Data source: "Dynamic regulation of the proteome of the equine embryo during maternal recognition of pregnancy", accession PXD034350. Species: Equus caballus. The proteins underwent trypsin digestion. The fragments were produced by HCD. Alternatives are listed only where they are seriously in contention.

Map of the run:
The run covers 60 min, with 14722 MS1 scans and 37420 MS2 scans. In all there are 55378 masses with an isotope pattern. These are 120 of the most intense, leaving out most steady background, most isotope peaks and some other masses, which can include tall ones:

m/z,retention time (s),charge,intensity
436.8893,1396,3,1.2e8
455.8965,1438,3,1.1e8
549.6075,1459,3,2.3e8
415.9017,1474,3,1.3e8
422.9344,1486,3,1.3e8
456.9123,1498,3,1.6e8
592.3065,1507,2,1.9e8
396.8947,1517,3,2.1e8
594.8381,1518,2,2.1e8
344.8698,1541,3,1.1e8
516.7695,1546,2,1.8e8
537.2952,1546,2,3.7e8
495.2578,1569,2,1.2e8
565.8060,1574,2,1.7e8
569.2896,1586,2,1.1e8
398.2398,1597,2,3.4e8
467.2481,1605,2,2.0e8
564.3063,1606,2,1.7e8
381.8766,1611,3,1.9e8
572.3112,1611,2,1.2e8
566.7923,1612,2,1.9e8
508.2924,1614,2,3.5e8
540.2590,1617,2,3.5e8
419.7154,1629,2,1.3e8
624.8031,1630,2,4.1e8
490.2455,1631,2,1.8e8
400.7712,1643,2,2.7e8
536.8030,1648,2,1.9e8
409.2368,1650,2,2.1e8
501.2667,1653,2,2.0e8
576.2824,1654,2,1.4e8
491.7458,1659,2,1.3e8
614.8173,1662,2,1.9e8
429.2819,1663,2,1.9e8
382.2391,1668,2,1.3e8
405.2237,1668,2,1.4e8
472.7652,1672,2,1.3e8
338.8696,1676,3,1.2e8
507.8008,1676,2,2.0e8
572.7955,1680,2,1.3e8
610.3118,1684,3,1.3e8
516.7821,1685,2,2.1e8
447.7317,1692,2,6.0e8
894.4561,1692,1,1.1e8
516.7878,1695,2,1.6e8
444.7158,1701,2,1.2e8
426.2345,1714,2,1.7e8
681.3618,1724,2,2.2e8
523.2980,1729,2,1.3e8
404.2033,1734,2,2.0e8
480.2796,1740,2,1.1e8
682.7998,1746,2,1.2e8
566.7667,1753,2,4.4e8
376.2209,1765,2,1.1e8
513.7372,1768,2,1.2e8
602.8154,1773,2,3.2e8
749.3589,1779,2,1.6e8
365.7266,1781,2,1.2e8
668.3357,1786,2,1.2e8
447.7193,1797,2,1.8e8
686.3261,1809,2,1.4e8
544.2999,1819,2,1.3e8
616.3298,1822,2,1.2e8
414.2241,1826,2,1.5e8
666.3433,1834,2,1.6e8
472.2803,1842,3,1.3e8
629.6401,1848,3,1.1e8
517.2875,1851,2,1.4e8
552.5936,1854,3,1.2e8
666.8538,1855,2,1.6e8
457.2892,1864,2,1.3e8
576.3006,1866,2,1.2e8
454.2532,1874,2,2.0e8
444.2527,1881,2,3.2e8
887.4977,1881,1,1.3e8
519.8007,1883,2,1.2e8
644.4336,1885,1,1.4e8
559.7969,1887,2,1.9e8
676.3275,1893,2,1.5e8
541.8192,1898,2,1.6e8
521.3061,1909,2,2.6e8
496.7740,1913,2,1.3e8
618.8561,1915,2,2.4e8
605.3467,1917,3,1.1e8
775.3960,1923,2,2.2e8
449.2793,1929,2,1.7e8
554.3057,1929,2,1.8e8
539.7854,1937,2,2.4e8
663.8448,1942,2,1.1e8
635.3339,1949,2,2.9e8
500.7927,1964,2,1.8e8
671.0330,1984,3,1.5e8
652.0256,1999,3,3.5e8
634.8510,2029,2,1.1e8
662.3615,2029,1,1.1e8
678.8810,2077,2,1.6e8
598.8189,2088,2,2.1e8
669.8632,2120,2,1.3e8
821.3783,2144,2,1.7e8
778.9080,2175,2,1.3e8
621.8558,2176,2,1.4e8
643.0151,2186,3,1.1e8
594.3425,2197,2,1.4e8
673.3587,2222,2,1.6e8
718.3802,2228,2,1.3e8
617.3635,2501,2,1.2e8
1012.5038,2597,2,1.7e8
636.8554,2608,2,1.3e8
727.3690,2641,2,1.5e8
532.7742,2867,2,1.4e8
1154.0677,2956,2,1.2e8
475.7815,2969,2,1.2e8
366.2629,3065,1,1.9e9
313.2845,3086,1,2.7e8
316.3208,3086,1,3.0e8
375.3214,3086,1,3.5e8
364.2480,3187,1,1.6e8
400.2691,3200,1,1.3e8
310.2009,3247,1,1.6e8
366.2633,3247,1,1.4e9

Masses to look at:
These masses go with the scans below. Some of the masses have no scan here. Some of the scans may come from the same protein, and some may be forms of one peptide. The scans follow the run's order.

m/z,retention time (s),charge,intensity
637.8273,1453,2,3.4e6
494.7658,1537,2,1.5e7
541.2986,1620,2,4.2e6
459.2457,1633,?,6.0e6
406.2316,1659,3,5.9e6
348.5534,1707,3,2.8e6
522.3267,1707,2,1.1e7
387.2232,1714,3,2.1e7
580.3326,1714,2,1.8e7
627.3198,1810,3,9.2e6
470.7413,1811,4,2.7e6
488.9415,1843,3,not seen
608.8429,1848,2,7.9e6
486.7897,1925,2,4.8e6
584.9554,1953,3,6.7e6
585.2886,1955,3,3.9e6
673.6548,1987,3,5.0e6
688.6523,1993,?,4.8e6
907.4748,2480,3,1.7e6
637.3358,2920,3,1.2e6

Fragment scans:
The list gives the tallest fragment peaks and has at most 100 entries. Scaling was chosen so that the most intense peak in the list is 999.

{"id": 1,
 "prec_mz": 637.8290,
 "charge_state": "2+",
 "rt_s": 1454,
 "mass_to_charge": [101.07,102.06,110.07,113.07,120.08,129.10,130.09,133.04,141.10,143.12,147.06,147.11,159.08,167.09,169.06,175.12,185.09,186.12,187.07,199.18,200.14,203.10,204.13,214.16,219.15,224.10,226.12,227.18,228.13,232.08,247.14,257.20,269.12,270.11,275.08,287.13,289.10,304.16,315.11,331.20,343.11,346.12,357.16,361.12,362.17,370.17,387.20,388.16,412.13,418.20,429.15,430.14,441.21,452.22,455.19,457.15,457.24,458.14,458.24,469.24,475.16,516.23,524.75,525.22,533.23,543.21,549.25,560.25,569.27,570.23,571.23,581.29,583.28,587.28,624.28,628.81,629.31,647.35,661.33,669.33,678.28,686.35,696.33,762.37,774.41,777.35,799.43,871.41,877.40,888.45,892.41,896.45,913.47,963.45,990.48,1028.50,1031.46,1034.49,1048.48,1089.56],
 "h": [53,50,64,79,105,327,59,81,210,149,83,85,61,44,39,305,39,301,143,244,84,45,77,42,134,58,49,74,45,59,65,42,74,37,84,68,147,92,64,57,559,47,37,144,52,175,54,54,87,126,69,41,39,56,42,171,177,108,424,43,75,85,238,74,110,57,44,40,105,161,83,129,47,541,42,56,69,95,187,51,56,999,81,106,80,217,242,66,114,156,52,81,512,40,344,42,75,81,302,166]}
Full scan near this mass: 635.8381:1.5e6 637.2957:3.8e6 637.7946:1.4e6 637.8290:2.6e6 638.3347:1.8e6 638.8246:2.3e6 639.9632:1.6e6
Peak labels: 102.06 [Imm-E], 133.04 [Imm-C(cam)], 175.12 [y1], 199.18 [a2], 227.18 [b2], 287.13 [y2-NH3], 304.16 [y2], 387.20 [b3], 418.20 [y3], 516.23 [y8-NH3²⁺], 524.75 [y8²⁺], 533.23 [y4], 581.29 [y9²⁺], 629.31 [precursor-NH3²⁺], 661.33 [y5], 774.41 [y6], 888.45 [y7], 1031.46 [y8-NH3], 1048.48 [y8]
Peptide candidates:
1. IIC[Carbamidomethyl]NIKDNER 0.99

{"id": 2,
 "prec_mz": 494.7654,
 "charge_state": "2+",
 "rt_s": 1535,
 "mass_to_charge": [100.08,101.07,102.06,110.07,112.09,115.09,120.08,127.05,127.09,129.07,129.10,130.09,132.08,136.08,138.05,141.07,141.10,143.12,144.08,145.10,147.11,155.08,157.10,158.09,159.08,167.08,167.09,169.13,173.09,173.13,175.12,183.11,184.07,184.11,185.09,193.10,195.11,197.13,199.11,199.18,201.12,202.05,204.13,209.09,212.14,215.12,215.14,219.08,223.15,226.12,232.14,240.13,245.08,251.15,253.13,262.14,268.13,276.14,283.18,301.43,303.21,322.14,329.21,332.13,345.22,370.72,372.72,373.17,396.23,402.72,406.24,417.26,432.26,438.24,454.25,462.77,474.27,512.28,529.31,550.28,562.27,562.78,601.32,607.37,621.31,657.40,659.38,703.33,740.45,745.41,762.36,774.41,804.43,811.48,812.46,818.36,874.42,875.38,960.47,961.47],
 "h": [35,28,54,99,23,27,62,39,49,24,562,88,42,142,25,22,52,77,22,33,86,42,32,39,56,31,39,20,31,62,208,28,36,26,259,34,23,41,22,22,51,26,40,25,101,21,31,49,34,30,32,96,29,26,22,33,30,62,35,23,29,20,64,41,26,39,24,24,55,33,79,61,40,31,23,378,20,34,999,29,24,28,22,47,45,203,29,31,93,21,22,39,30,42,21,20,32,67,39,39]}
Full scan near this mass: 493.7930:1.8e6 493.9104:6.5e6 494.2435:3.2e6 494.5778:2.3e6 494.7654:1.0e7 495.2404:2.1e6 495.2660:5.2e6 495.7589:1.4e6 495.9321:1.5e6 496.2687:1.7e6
Peak labels: 112.09 [Imm-R-NH3], 157.10 [a2], 158.09 [y1-NH3], 167.08 [b2-H2O], 175.12 [y1], 185.09 [b2], 215.12 [y2-NH3], 232.14 [y2], 268.13 [b3-CH4SO], 329.21 [y6²⁺], 332.13 [b3], 345.22 [y3], 370.72 [y7-CH4SO²⁺], 396.23 [b4-CH4SO], 402.72 [y7²⁺], 406.24 [y8-CH4SO²⁺], 432.26 [y4], 438.24 [y8²⁺], 462.77 [precursor-CH4SO²⁺], 512.28 [y5-NH3], 529.31 [y5], 657.40 [y6], 811.48 [y8-CH4SO]
Peptide candidates:
1. [Acetyl]-AAM[Oxidation]KPSLGR 0.99

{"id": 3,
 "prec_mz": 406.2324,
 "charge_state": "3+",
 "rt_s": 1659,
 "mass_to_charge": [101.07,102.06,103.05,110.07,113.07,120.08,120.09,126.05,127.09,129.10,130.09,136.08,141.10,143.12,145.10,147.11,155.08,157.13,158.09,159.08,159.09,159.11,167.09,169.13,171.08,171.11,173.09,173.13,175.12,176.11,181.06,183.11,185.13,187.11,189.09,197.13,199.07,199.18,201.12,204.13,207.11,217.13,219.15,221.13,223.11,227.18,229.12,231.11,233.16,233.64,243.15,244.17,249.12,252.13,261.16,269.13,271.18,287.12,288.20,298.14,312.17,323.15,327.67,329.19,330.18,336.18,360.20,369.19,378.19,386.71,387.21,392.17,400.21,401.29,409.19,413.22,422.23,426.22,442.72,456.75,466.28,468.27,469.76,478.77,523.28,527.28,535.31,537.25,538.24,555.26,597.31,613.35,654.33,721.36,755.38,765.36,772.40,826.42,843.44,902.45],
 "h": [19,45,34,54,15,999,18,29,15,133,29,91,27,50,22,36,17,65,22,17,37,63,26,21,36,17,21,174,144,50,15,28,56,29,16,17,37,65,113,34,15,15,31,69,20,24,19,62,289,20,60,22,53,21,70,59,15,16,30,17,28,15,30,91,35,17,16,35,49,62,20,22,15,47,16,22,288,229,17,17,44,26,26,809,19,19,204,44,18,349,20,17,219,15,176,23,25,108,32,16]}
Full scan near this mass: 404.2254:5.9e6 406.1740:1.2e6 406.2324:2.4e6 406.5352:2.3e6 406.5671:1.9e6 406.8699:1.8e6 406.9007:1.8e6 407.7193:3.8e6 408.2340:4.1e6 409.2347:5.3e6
Peak labels: -
Peptide candidates: unassigned

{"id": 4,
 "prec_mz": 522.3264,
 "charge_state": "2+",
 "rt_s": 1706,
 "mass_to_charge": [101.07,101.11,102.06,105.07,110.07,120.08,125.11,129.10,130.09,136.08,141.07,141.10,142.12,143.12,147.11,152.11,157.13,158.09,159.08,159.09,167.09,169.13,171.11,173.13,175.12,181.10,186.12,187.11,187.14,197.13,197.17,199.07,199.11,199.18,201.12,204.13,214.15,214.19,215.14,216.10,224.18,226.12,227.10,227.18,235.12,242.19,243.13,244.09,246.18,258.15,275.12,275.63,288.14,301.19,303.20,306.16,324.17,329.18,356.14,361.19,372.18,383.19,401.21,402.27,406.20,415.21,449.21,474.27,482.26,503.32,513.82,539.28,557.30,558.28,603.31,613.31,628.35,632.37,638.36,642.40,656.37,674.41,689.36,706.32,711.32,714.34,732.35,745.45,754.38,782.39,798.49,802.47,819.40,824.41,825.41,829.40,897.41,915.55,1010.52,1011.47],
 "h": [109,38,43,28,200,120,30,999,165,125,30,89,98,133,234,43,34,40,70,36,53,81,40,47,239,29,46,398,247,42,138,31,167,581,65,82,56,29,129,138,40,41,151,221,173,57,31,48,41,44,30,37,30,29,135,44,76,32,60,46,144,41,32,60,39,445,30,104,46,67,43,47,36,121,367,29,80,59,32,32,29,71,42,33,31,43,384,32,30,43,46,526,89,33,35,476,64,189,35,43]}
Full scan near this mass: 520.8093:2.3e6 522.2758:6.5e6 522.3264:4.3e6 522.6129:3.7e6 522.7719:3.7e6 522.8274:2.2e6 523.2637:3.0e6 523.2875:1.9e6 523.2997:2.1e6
Peak labels: 101.11 [a1], 102.06 [Imm-E], 129.10 [y1-H2O], 130.09 [y1-NH3], 147.11 [y1], 214.19 [a2], 224.18 [b2-H2O], 242.19 [b2], 246.18 [y2], 303.20 [y3], 402.27 [y4], 503.32 [y5], 513.82 [precursor-NH3²⁺], 632.37 [y6], 802.47 [y8], 915.55 [y9]
Peptide candidates:
1. KIGLETVGVK 0.99

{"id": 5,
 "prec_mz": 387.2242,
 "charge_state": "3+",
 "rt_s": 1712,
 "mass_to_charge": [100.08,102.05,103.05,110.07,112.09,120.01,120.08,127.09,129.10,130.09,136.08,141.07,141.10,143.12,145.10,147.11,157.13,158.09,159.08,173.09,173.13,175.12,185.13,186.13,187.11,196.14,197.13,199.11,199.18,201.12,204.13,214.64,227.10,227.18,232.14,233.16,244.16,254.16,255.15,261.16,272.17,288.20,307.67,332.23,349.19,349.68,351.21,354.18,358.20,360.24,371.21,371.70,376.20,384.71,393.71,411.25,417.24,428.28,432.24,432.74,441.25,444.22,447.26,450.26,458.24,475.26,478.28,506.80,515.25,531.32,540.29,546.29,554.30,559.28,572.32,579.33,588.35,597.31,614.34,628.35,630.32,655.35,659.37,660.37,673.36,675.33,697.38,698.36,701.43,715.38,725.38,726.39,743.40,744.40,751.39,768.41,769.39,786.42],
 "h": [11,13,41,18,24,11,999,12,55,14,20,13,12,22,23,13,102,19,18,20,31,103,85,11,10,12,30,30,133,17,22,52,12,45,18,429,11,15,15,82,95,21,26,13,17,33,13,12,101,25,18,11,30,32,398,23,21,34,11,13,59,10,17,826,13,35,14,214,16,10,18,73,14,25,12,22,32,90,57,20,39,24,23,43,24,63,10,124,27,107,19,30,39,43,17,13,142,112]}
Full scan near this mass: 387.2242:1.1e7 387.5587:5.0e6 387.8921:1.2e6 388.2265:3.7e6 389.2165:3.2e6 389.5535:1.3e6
Peak labels: 102.05 [Imm-E], 112.09 [Imm-R-NH3], 120.08 [Imm-F], 141.07 [internal-TG-H2O], 145.10 [internal-AT-CO], 157.13 [internal-IA-CO], 158.09 [y1-NH3], 159.08 [internal-TG], 173.09 [internal-AT], 175.12 [y1], 185.13 [internal-IA], 199.18 [internal-LI-CO], 214.64 [y3²⁺], 227.18 [internal-LI], 233.16 [a2], 254.16 [y2-H2O], 255.15 [y2-NH3], 261.16 [b2], 272.17 [y2], 307.67 [y5²⁺], 349.19 [y6-H2O²⁺], 349.68 [y6-NH3²⁺], 358.20 [y6²⁺], 384.71 [y7-H2O²⁺], 393.71 [y7²⁺], 411.25 [y3-NH3], 428.28 [y3], 441.25 [y8-H2O²⁺], 444.22 [internal-TGER], 450.26 [y8²⁺], 506.80 [y9²⁺], 540.29 [y4-NH3], 597.31 [y5-NH3], 614.34 [y5], 697.38 [y6-H2O], 698.36 [y6-NH3], 715.38 [y6], 768.41 [y7-H2O], 769.39 [y7-NH3], 786.42 [y7]
Peptide candidates:
1. FLIATGERPR 0.99

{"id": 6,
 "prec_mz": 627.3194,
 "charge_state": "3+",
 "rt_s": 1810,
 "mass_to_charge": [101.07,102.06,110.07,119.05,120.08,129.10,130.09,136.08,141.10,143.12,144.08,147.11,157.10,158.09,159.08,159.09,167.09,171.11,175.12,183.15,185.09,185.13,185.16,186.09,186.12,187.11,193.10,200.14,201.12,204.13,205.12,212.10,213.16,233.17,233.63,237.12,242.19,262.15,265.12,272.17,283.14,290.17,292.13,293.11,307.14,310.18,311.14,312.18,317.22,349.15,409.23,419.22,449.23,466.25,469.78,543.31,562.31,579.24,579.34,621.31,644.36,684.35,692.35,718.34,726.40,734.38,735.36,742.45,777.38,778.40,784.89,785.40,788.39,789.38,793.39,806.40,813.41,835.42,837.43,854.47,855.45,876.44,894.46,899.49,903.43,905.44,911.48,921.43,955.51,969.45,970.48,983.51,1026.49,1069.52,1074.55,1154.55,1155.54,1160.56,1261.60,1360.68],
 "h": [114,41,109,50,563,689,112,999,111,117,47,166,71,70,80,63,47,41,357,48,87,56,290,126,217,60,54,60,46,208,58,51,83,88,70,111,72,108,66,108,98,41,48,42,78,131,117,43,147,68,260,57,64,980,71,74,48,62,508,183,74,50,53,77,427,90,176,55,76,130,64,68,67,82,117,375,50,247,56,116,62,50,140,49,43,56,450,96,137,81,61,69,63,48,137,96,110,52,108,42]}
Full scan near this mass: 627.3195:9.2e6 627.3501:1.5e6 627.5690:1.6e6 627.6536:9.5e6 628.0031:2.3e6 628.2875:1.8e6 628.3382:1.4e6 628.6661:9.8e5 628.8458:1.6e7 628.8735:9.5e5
Peak labels: 101.07 [Imm-Q], 102.06 [Imm-E], 110.07 [Imm-H], 120.08 [Imm-F], 136.08 [Imm-Y], 143.12 [internal-IG-CO], 158.09 [y1-NH3], 171.11 [internal-IG], 175.12 [y1], 186.09 [internal-NA], 201.12 [internal-VT], 205.12 [y3²⁺], 233.63 [y4²⁺], 237.12 [internal-TY-CO], 265.12 [internal-TY], 290.17 [y5²⁺], 293.11 [internal-YE], 312.18 [y2], 349.15 [internal-NAY], 409.23 [y3], 419.22 [y7-NH3²⁺], 449.23 [y4-NH3], 466.25 [y4], 562.31 [y5-NH3], 579.34 [y5], 718.34 [b6-NH3], 726.40 [y6], 735.36 [b6], 784.89 [b14²⁺], 785.40 [b14²⁺ 13C], 788.39 [b7-H2O], 789.38 [b7-NH3], 806.40 [b7], 854.47 [y7], 894.46 [y8-NH3], 911.48 [y8], 1026.49 [b9], 1074.55 [y9], 1154.55 [b10], 1155.54 [b10 13C]
Peptide candidates:
1. KVTYENAYGQFIGPHR 0.99

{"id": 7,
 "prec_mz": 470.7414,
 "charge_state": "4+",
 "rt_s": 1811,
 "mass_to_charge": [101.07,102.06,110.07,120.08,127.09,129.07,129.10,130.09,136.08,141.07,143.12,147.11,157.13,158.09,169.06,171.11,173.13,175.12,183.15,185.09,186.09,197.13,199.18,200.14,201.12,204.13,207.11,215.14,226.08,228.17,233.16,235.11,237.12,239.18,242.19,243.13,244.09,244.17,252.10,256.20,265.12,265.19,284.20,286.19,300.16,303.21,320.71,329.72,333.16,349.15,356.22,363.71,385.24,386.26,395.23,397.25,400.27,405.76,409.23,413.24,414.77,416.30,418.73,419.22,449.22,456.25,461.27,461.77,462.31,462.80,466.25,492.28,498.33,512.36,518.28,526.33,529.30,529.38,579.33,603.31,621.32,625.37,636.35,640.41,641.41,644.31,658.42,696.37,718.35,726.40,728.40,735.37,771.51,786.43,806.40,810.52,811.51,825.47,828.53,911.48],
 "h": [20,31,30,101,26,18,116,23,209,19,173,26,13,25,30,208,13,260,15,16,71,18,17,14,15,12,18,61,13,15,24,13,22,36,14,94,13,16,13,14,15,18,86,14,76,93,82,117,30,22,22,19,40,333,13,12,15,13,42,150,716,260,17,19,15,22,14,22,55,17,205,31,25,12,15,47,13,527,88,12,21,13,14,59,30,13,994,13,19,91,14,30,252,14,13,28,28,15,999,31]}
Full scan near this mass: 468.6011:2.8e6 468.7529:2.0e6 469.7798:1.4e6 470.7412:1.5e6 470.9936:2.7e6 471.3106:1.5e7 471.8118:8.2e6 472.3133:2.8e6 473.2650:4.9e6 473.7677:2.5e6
Same neutral mass as scan 6, in a different charge state and at about the same time. The peaks in common include scan 6's b6, b7, y1, y3, y4, y5, y6 and y8.
Peak labels: 101.07 [Imm-Q], 102.06 [Imm-E], 110.07 [Imm-H], 120.08 [Imm-F], 136.08 [Imm-Y], 158.09 [y1-NH3], 175.12 [y1], 228.17 [b2], 363.71 [y6²⁺], 409.23 [y3], 419.22 [y7-NH3²⁺], 449.22 [y4-NH3], 456.25 [y8²⁺], 466.25 [y4], 492.28 [b4], 579.33 [y5], 603.31 [b5-H2O], 621.32 [b5], 718.35 [b6-NH3], 726.40 [y6], 735.37 [b6], 806.40 [b7], 911.48 [y8]
Peptide candidates:
1. KVTYENAYGQFIGPHR 0.99

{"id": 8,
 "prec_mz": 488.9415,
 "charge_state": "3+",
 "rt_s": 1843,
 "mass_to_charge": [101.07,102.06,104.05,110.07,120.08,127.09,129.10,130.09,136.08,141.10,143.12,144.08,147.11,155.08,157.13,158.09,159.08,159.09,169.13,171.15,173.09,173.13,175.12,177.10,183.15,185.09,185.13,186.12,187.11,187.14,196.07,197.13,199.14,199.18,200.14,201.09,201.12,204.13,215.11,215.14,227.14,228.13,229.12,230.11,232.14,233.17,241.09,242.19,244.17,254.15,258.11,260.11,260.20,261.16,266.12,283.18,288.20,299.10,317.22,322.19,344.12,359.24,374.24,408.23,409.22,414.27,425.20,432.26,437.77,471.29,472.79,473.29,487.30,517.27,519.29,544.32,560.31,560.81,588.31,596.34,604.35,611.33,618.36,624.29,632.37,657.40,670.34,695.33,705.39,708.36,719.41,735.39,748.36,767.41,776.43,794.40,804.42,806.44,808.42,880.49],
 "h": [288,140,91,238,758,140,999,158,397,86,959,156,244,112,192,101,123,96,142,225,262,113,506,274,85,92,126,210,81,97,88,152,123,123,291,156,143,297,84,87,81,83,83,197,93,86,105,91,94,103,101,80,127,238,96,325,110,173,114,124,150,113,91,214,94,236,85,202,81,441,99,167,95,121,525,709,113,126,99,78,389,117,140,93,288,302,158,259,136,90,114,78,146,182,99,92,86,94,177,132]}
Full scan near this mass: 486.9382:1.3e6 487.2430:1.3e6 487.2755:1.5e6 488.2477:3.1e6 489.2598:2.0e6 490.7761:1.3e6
Peak labels: 101.07 [Imm-Q], 104.05 [Imm-M], 110.07 [Imm-H], 129.10 [a1], 158.09 [y1-NH3], 175.12 [y1], 288.20 [y2], 359.24 [y3], 425.20 [b3], 487.30 [y4], 544.32 [y5], 624.29 [b5], 657.40 [y6], 695.33 [b6], 808.42 [b7]
Peptide candidates:
1. [Carbamyl]-LMHQAALLGQALR 0.75

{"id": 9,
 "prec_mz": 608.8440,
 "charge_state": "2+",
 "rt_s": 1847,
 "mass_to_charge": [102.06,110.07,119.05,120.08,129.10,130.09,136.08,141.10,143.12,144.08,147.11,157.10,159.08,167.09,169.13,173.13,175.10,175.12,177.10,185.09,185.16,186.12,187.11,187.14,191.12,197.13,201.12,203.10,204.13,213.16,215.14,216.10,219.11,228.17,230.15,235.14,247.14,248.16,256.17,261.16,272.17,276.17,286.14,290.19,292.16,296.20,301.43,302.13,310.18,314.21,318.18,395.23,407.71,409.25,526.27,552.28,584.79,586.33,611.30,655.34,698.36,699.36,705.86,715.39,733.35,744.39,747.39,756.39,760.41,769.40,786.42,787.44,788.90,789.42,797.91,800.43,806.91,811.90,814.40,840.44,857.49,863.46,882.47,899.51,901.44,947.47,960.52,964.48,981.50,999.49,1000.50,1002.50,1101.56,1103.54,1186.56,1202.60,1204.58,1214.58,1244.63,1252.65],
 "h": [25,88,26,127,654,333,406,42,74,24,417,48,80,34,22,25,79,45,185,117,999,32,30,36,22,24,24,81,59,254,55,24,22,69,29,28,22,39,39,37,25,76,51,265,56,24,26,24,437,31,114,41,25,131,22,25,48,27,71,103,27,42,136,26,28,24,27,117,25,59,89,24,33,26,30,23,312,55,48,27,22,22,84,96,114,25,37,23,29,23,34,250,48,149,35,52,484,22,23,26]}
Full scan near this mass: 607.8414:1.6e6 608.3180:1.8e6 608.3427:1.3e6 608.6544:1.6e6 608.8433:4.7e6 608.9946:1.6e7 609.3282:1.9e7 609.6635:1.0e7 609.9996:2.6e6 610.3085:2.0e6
Peak labels: 102.06 [Imm-E], 120.08 [Imm-F], 175.12 [y1], 177.10 [a1], 272.17 [y2], 290.19 [a2], 318.18 [b2], 698.36 [y6-NH3], 715.39 [y6], 769.40 [y7-NH3], 786.42 [y7], 789.42 [b7], 882.47 [y8-NH3], 899.51 [y8]
Peptide candidates:
1. [Carbamidomethyl]-FLIATGERPR 0.25

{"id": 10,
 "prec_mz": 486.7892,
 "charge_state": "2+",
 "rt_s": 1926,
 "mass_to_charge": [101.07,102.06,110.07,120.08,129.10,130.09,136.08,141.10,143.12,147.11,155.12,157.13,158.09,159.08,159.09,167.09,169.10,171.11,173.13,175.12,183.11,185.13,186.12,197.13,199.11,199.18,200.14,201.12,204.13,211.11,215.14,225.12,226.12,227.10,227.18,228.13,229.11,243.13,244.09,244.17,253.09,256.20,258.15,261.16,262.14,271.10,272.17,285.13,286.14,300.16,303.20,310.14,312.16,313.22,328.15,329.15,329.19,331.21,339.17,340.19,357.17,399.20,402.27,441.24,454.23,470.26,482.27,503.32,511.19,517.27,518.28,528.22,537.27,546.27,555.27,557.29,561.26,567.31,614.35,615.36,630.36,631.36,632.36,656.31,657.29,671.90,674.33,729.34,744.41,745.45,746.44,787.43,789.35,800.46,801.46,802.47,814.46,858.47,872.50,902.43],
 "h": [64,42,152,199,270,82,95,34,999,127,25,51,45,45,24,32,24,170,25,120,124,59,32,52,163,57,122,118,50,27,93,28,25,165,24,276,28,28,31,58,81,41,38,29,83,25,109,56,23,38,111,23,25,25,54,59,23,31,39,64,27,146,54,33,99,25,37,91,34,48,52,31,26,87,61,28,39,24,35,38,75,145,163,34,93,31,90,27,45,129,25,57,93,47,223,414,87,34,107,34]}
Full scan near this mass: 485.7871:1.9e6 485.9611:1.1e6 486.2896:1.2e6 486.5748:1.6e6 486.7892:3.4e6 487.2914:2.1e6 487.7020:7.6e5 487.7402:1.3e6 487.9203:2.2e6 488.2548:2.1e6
Against scan 4, the neutral mass is about 71.07 Da lighter. The peaks in common include that scan's y1, y3, y4, y5, y6 and y8. Shifted by that mass: scan 4's b2 to 171.11 (b1 here).
Peak labels: 102.06 [Imm-E], 129.10 [y1-H2O], 130.09 [y1-NH3], 143.12 [a1], 147.11 [y1], 171.11 [b1], 200.14 [a2], 228.13 [b2], 258.15 [internal-TVG], 300.16 [internal-GLE], 303.20 [y3], 313.22 [a3], 402.27 [y4], 470.26 [b4], 503.32 [y5], 614.35 [y6-H2O], 632.36 [y6], 745.45 [y7], 802.47 [y8]
Peptide candidates:
1. [Carbamidomethyl]-IGLETVGVK 0.80

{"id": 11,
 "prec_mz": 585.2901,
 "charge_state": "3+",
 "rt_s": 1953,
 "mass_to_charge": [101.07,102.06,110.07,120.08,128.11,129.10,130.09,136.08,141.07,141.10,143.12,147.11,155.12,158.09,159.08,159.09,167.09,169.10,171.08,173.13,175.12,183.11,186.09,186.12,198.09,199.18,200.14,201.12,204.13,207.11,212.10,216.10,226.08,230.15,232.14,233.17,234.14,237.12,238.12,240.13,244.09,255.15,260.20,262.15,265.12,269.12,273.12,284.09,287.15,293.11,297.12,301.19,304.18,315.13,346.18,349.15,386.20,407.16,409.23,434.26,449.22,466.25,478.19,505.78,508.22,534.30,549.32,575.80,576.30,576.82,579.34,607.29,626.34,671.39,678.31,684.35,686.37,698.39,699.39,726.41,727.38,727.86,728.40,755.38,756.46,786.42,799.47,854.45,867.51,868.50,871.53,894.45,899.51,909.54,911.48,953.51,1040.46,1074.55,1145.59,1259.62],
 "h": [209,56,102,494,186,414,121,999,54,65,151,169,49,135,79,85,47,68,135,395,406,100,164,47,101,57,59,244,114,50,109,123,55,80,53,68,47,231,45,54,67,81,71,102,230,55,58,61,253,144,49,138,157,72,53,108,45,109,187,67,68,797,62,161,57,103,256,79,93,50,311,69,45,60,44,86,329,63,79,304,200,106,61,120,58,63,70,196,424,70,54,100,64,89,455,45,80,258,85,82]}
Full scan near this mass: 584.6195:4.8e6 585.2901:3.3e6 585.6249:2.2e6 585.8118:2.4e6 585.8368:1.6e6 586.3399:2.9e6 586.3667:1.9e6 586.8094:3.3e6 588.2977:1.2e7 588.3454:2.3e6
Peak labels: 101.07 [Imm-Q], 102.06 [Imm-E], 110.07 [Imm-H], 120.08 [Imm-F], 136.08 [Imm-Y], 158.09 [y1-NH3], 173.13 [a2], 175.12 [y1], 183.11 [b2-H2O], 186.09 [internal-NA], 201.12 [b2], 216.10 [internal-EN-CO], 226.08 [internal-EN-H2O], 237.12 [internal-TY-CO], 244.09 [internal-EN], 265.12 [internal-TY], 293.11 [internal-YE], 297.12 [internal-ENA-H2O], 315.13 [internal-ENA], 346.18 [b3-H2O], 349.15 [internal-NAY], 407.16 [internal-YEN], 409.23 [y3], 449.22 [y4-NH3], 466.25 [y4], 478.19 [internal-YENA], 579.34 [y5], 678.31 [b6], 726.41 [y6], 894.45 [y8-NH3], 911.48 [y8], 1074.55 [y9], 1145.59 [y10], 1259.62 [y11]
Peptide candidates:
1. VTYENAYGQFIGPHR via the M+2 peak 0.99

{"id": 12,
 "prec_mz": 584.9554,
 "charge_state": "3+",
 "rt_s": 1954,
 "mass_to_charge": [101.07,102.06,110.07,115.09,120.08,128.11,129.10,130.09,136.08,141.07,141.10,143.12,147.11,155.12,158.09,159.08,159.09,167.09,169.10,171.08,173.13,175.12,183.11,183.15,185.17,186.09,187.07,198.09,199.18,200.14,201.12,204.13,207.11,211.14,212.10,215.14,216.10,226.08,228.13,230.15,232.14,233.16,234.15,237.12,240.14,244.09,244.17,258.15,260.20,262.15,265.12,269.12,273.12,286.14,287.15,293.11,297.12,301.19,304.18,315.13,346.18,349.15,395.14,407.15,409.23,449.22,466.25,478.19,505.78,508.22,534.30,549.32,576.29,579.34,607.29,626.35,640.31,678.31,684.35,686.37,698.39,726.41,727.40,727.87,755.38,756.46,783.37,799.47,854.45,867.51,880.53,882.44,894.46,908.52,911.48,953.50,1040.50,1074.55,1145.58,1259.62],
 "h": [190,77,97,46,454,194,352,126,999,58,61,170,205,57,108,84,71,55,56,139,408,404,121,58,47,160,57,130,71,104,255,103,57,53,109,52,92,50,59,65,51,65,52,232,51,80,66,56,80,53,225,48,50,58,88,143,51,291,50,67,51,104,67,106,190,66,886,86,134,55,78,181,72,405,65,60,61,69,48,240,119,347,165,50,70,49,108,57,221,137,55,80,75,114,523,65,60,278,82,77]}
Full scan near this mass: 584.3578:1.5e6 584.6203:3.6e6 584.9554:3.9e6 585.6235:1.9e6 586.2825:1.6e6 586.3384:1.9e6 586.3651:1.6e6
Peak labels: 101.07 [Imm-Q], 102.06 [Imm-E], 110.07 [Imm-H], 120.08 [Imm-F], 136.08 [Imm-Y], 158.09 [y1-NH3], 173.13 [a2], 175.12 [y1], 183.11 [b2-H2O], 186.09 [internal-NA], 201.12 [b2], 216.10 [internal-EN-CO], 226.08 [internal-EN-H2O], 237.12 [internal-TY-CO], 244.09 [internal-EN], 265.12 [internal-TY], 293.11 [internal-YE], 297.12 [internal-ENA-H2O], 315.13 [internal-ENA], 346.18 [b3-H2O], 349.15 [internal-NAY], 407.15 [internal-YEN], 409.23 [y3], 449.22 [y4-NH3], 466.25 [y4], 478.19 [internal-YENA], 579.34 [y5], 678.31 [b6], 726.41 [y6], 894.46 [y8-NH3], 911.48 [y8], 1074.55 [y9], 1145.58 [y10], 1259.62 [y11]
Peptide candidates:
1. VTYENAYGQFIGPHR via the M+1 peak 0.99

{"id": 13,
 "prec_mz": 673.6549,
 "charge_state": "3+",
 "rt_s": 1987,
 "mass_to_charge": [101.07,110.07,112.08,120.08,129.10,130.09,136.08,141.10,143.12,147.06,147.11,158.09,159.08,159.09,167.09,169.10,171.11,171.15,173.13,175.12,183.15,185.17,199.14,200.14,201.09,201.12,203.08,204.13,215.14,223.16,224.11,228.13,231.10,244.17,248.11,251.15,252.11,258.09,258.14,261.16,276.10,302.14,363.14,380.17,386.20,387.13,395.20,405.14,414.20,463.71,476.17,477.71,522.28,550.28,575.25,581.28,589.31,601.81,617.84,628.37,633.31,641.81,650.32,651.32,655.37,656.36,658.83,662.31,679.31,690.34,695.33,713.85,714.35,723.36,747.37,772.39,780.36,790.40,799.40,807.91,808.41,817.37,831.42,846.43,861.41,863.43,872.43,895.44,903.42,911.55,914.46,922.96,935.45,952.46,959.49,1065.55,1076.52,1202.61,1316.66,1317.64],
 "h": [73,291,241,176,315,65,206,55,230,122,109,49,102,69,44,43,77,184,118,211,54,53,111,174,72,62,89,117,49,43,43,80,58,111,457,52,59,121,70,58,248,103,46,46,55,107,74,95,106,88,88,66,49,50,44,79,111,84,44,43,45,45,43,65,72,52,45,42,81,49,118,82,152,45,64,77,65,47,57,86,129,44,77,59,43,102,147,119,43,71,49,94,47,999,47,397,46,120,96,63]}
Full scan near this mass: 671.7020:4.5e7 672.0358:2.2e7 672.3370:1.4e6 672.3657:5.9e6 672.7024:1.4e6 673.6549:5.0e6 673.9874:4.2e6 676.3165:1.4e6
Peak labels: 101.07 [Imm-Q], 110.07 [Imm-H], 136.08 [Imm-Y], 143.12 [internal-AV-CO], 147.06 [a1], 158.09 [y1-NH3], 159.09 [Imm-W], 171.11 [internal-AV], 173.13 [internal-SL-CO], 175.12 [y1], 200.14 [internal-VQ-CO], 201.09 [internal-EA], 201.12 [internal-SL], 223.16 [internal-HI-CO], 224.11 [internal-NH-CO], 228.13 [internal-VQ], 231.10 [internal-TE], 248.11 [a2], 251.15 [internal-HI], 252.11 [internal-NH], 258.09 [b2-H2O], 258.14 [internal-IGS], 276.10 [b2], 302.14 [internal-TEA], 380.17 [internal-QNH], 387.13 [b3-H2O], 395.20 [y3], 405.14 [b3], 476.17 [b4], 477.71 [b8²⁺], 575.25 [b5], 581.28 [y4], 601.81 [y10²⁺], 650.32 [y11-NH3²⁺], 658.83 [y11²⁺], 695.33 [y5], 713.85 [y12-H2O²⁺], 714.35 [y12-NH3²⁺], 772.39 [y13²⁺], 799.40 [y14-NH3²⁺], 807.91 [y14²⁺], 808.41 [y6], 863.43 [y15-H2O²⁺], 872.43 [y15²⁺], 895.44 [y7], 914.46 [y16-NH3²⁺], 922.96 [y16²⁺], 935.45 [y8-NH3], 952.46 [y8], 1065.55 [y9], 1202.61 [y10], 1316.66 [y11]
Peptide candidates:
1. [Carbamyl]-MTEAVQNHIGSLNWGYR 0.85

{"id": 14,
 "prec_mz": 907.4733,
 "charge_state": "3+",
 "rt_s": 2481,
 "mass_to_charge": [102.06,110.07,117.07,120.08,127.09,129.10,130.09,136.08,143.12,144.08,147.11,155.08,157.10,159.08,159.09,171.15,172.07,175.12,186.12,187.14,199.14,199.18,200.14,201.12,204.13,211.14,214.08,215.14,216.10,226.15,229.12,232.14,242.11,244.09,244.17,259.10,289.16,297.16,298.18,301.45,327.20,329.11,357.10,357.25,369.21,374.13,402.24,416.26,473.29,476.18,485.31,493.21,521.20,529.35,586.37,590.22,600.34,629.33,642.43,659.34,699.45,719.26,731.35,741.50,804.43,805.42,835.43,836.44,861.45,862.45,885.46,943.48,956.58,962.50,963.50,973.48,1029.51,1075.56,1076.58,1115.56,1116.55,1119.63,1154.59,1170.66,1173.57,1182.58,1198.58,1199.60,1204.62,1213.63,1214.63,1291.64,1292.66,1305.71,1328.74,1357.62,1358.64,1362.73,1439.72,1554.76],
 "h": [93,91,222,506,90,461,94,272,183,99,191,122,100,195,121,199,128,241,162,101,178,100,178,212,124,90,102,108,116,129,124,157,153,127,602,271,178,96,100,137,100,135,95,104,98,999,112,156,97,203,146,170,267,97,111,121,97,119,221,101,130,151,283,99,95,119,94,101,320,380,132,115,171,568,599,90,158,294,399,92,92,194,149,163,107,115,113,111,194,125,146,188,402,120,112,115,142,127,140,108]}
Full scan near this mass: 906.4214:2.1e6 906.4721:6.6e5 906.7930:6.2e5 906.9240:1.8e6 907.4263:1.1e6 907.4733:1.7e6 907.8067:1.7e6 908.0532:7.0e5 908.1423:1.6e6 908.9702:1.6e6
Peak labels: 102.06 [Imm-E], 129.10 [a1], 136.08 [Imm-Y], 157.10 [b1], 175.12 [y1], 232.14 [y2], 327.20 [b3], 416.26 [y4], 529.35 [y5], 642.43 [y6], 741.50 [y7], 943.48 [b9], 956.58 [y9], 1119.63 [y10], 1173.57 [b11], 1305.71 [y12]
Peptide candidates:
1. [Carbamidomethyl]-VVAQSTKGDETIEGEYNTVLLAIGR 0.30

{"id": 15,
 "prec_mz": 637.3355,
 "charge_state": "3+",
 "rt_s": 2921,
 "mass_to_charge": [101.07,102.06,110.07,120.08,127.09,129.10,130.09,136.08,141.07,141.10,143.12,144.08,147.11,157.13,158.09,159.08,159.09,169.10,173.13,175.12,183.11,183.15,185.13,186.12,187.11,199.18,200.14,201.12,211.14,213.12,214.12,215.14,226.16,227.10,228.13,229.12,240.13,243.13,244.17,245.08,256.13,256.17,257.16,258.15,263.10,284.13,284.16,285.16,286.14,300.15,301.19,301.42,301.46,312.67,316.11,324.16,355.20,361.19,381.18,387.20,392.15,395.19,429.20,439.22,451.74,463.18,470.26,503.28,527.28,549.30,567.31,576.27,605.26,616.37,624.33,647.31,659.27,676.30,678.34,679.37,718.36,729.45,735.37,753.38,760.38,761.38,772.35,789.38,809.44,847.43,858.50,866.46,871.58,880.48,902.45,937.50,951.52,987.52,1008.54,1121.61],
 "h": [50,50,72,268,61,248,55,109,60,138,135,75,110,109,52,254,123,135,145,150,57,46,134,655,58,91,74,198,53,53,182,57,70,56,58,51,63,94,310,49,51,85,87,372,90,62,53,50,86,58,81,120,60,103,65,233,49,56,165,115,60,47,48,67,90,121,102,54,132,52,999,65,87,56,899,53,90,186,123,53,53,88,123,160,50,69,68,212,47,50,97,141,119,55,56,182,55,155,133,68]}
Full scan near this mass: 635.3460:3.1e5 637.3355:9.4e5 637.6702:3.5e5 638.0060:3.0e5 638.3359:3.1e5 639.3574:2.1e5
Peak labels: 102.06 [Imm-E], 120.08 [Imm-F], 129.10 [y1-H2O], 130.09 [y1-NH3], 147.11 [y1], 186.12 [a2], 187.11 [y3²⁺], 214.12 [b2], 226.16 [y2-H2O], 244.17 [y2], 256.17 [internal-LAA], 284.16 [y5²⁺], 316.11 [internal-DEA], 324.16 [internal-PPE], 355.20 [y3-H2O], 361.19 [b3], 381.18 [internal-E[Carbamidomethyl]PP], 392.15 [internal-FDE], 429.20 [internal-DEAI], 463.18 [internal-FDEA], 470.26 [y4], 549.30 [y5-H2O], 567.31 [y5], 605.26 [b5], 659.27 [b6-NH3], 676.30 [b6], 735.37 [y6-H2O], 753.38 [y6], 761.38 [a7], 772.35 [b7-NH3], 789.38 [b7], 866.46 [y7], 902.45 [b8], 937.50 [y8], 1008.54 [y9], 1121.61 [y10]
Peptide candidates:
1. NVFDEAILAALE[Carbamidomethyl]PPEPK 0.60
2. NVFDEAILAALEPPE[Carbamidomethyl]PK 0.15
Localization is not certain.

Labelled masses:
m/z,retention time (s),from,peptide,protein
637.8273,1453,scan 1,IIC[Carbamidomethyl]NIKDNER,TXNRD1
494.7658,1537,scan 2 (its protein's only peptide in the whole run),[Acetyl]-AAM[Oxidation]KPSLGR,ISOC2 (rests on one peptide)
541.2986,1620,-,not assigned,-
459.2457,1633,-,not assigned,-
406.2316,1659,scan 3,not assigned,-
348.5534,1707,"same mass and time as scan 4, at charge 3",KIGLETVGVK,TXNRD1
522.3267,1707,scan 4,KIGLETVGVK,TXNRD1
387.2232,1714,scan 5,FLIATGERPR,TXNRD1
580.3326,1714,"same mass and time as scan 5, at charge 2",FLIATGERPR,TXNRD1
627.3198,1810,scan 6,KVTYENAYGQFIGPHR,TXNRD1
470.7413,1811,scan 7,KVTYENAYGQFIGPHR,TXNRD1
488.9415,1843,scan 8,[Carbamyl]-LMHQAALLGQALR (uncertain),"TXNRD1, if the peptide is right"
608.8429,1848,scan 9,[Carbamidomethyl]-FLIATGERPR (only a guess),"TXNRD1, if the peptide is right"
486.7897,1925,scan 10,[Carbamidomethyl]-IGLETVGVK (uncertain),"TXNRD1, if the peptide is right"
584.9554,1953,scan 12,VTYENAYGQFIGPHR via the M+1 peak,TXNRD1
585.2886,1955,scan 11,VTYENAYGQFIGPHR via the M+2 peak,TXNRD1
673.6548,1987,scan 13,[Carbamyl]-MTEAVQNHIGSLNWGYR,TXNRD1
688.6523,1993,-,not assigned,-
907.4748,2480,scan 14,[Carbamidomethyl]-VVAQSTKGDETIEGEYNTVLLAIGR (only a guess),"TXNRD1, if the peptide is right"
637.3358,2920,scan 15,NVFDEAILAALE[Carbamidomethyl]PPEPK (uncertain),"CDC42, if the peptide is right"

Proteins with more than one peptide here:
- Scans 1, 4, 5, 6, 7, 11, 12 and 13: 6 peptides of Thioredoxin reductase 1, cytoplasmic (TXNRD1, A0A9L0S254). These scans cover residues 215-231, 238-253, 271-280, 413-422 and 539-548 of its 601 residues. Scans 8, 9, 10 and 14 may belong here too.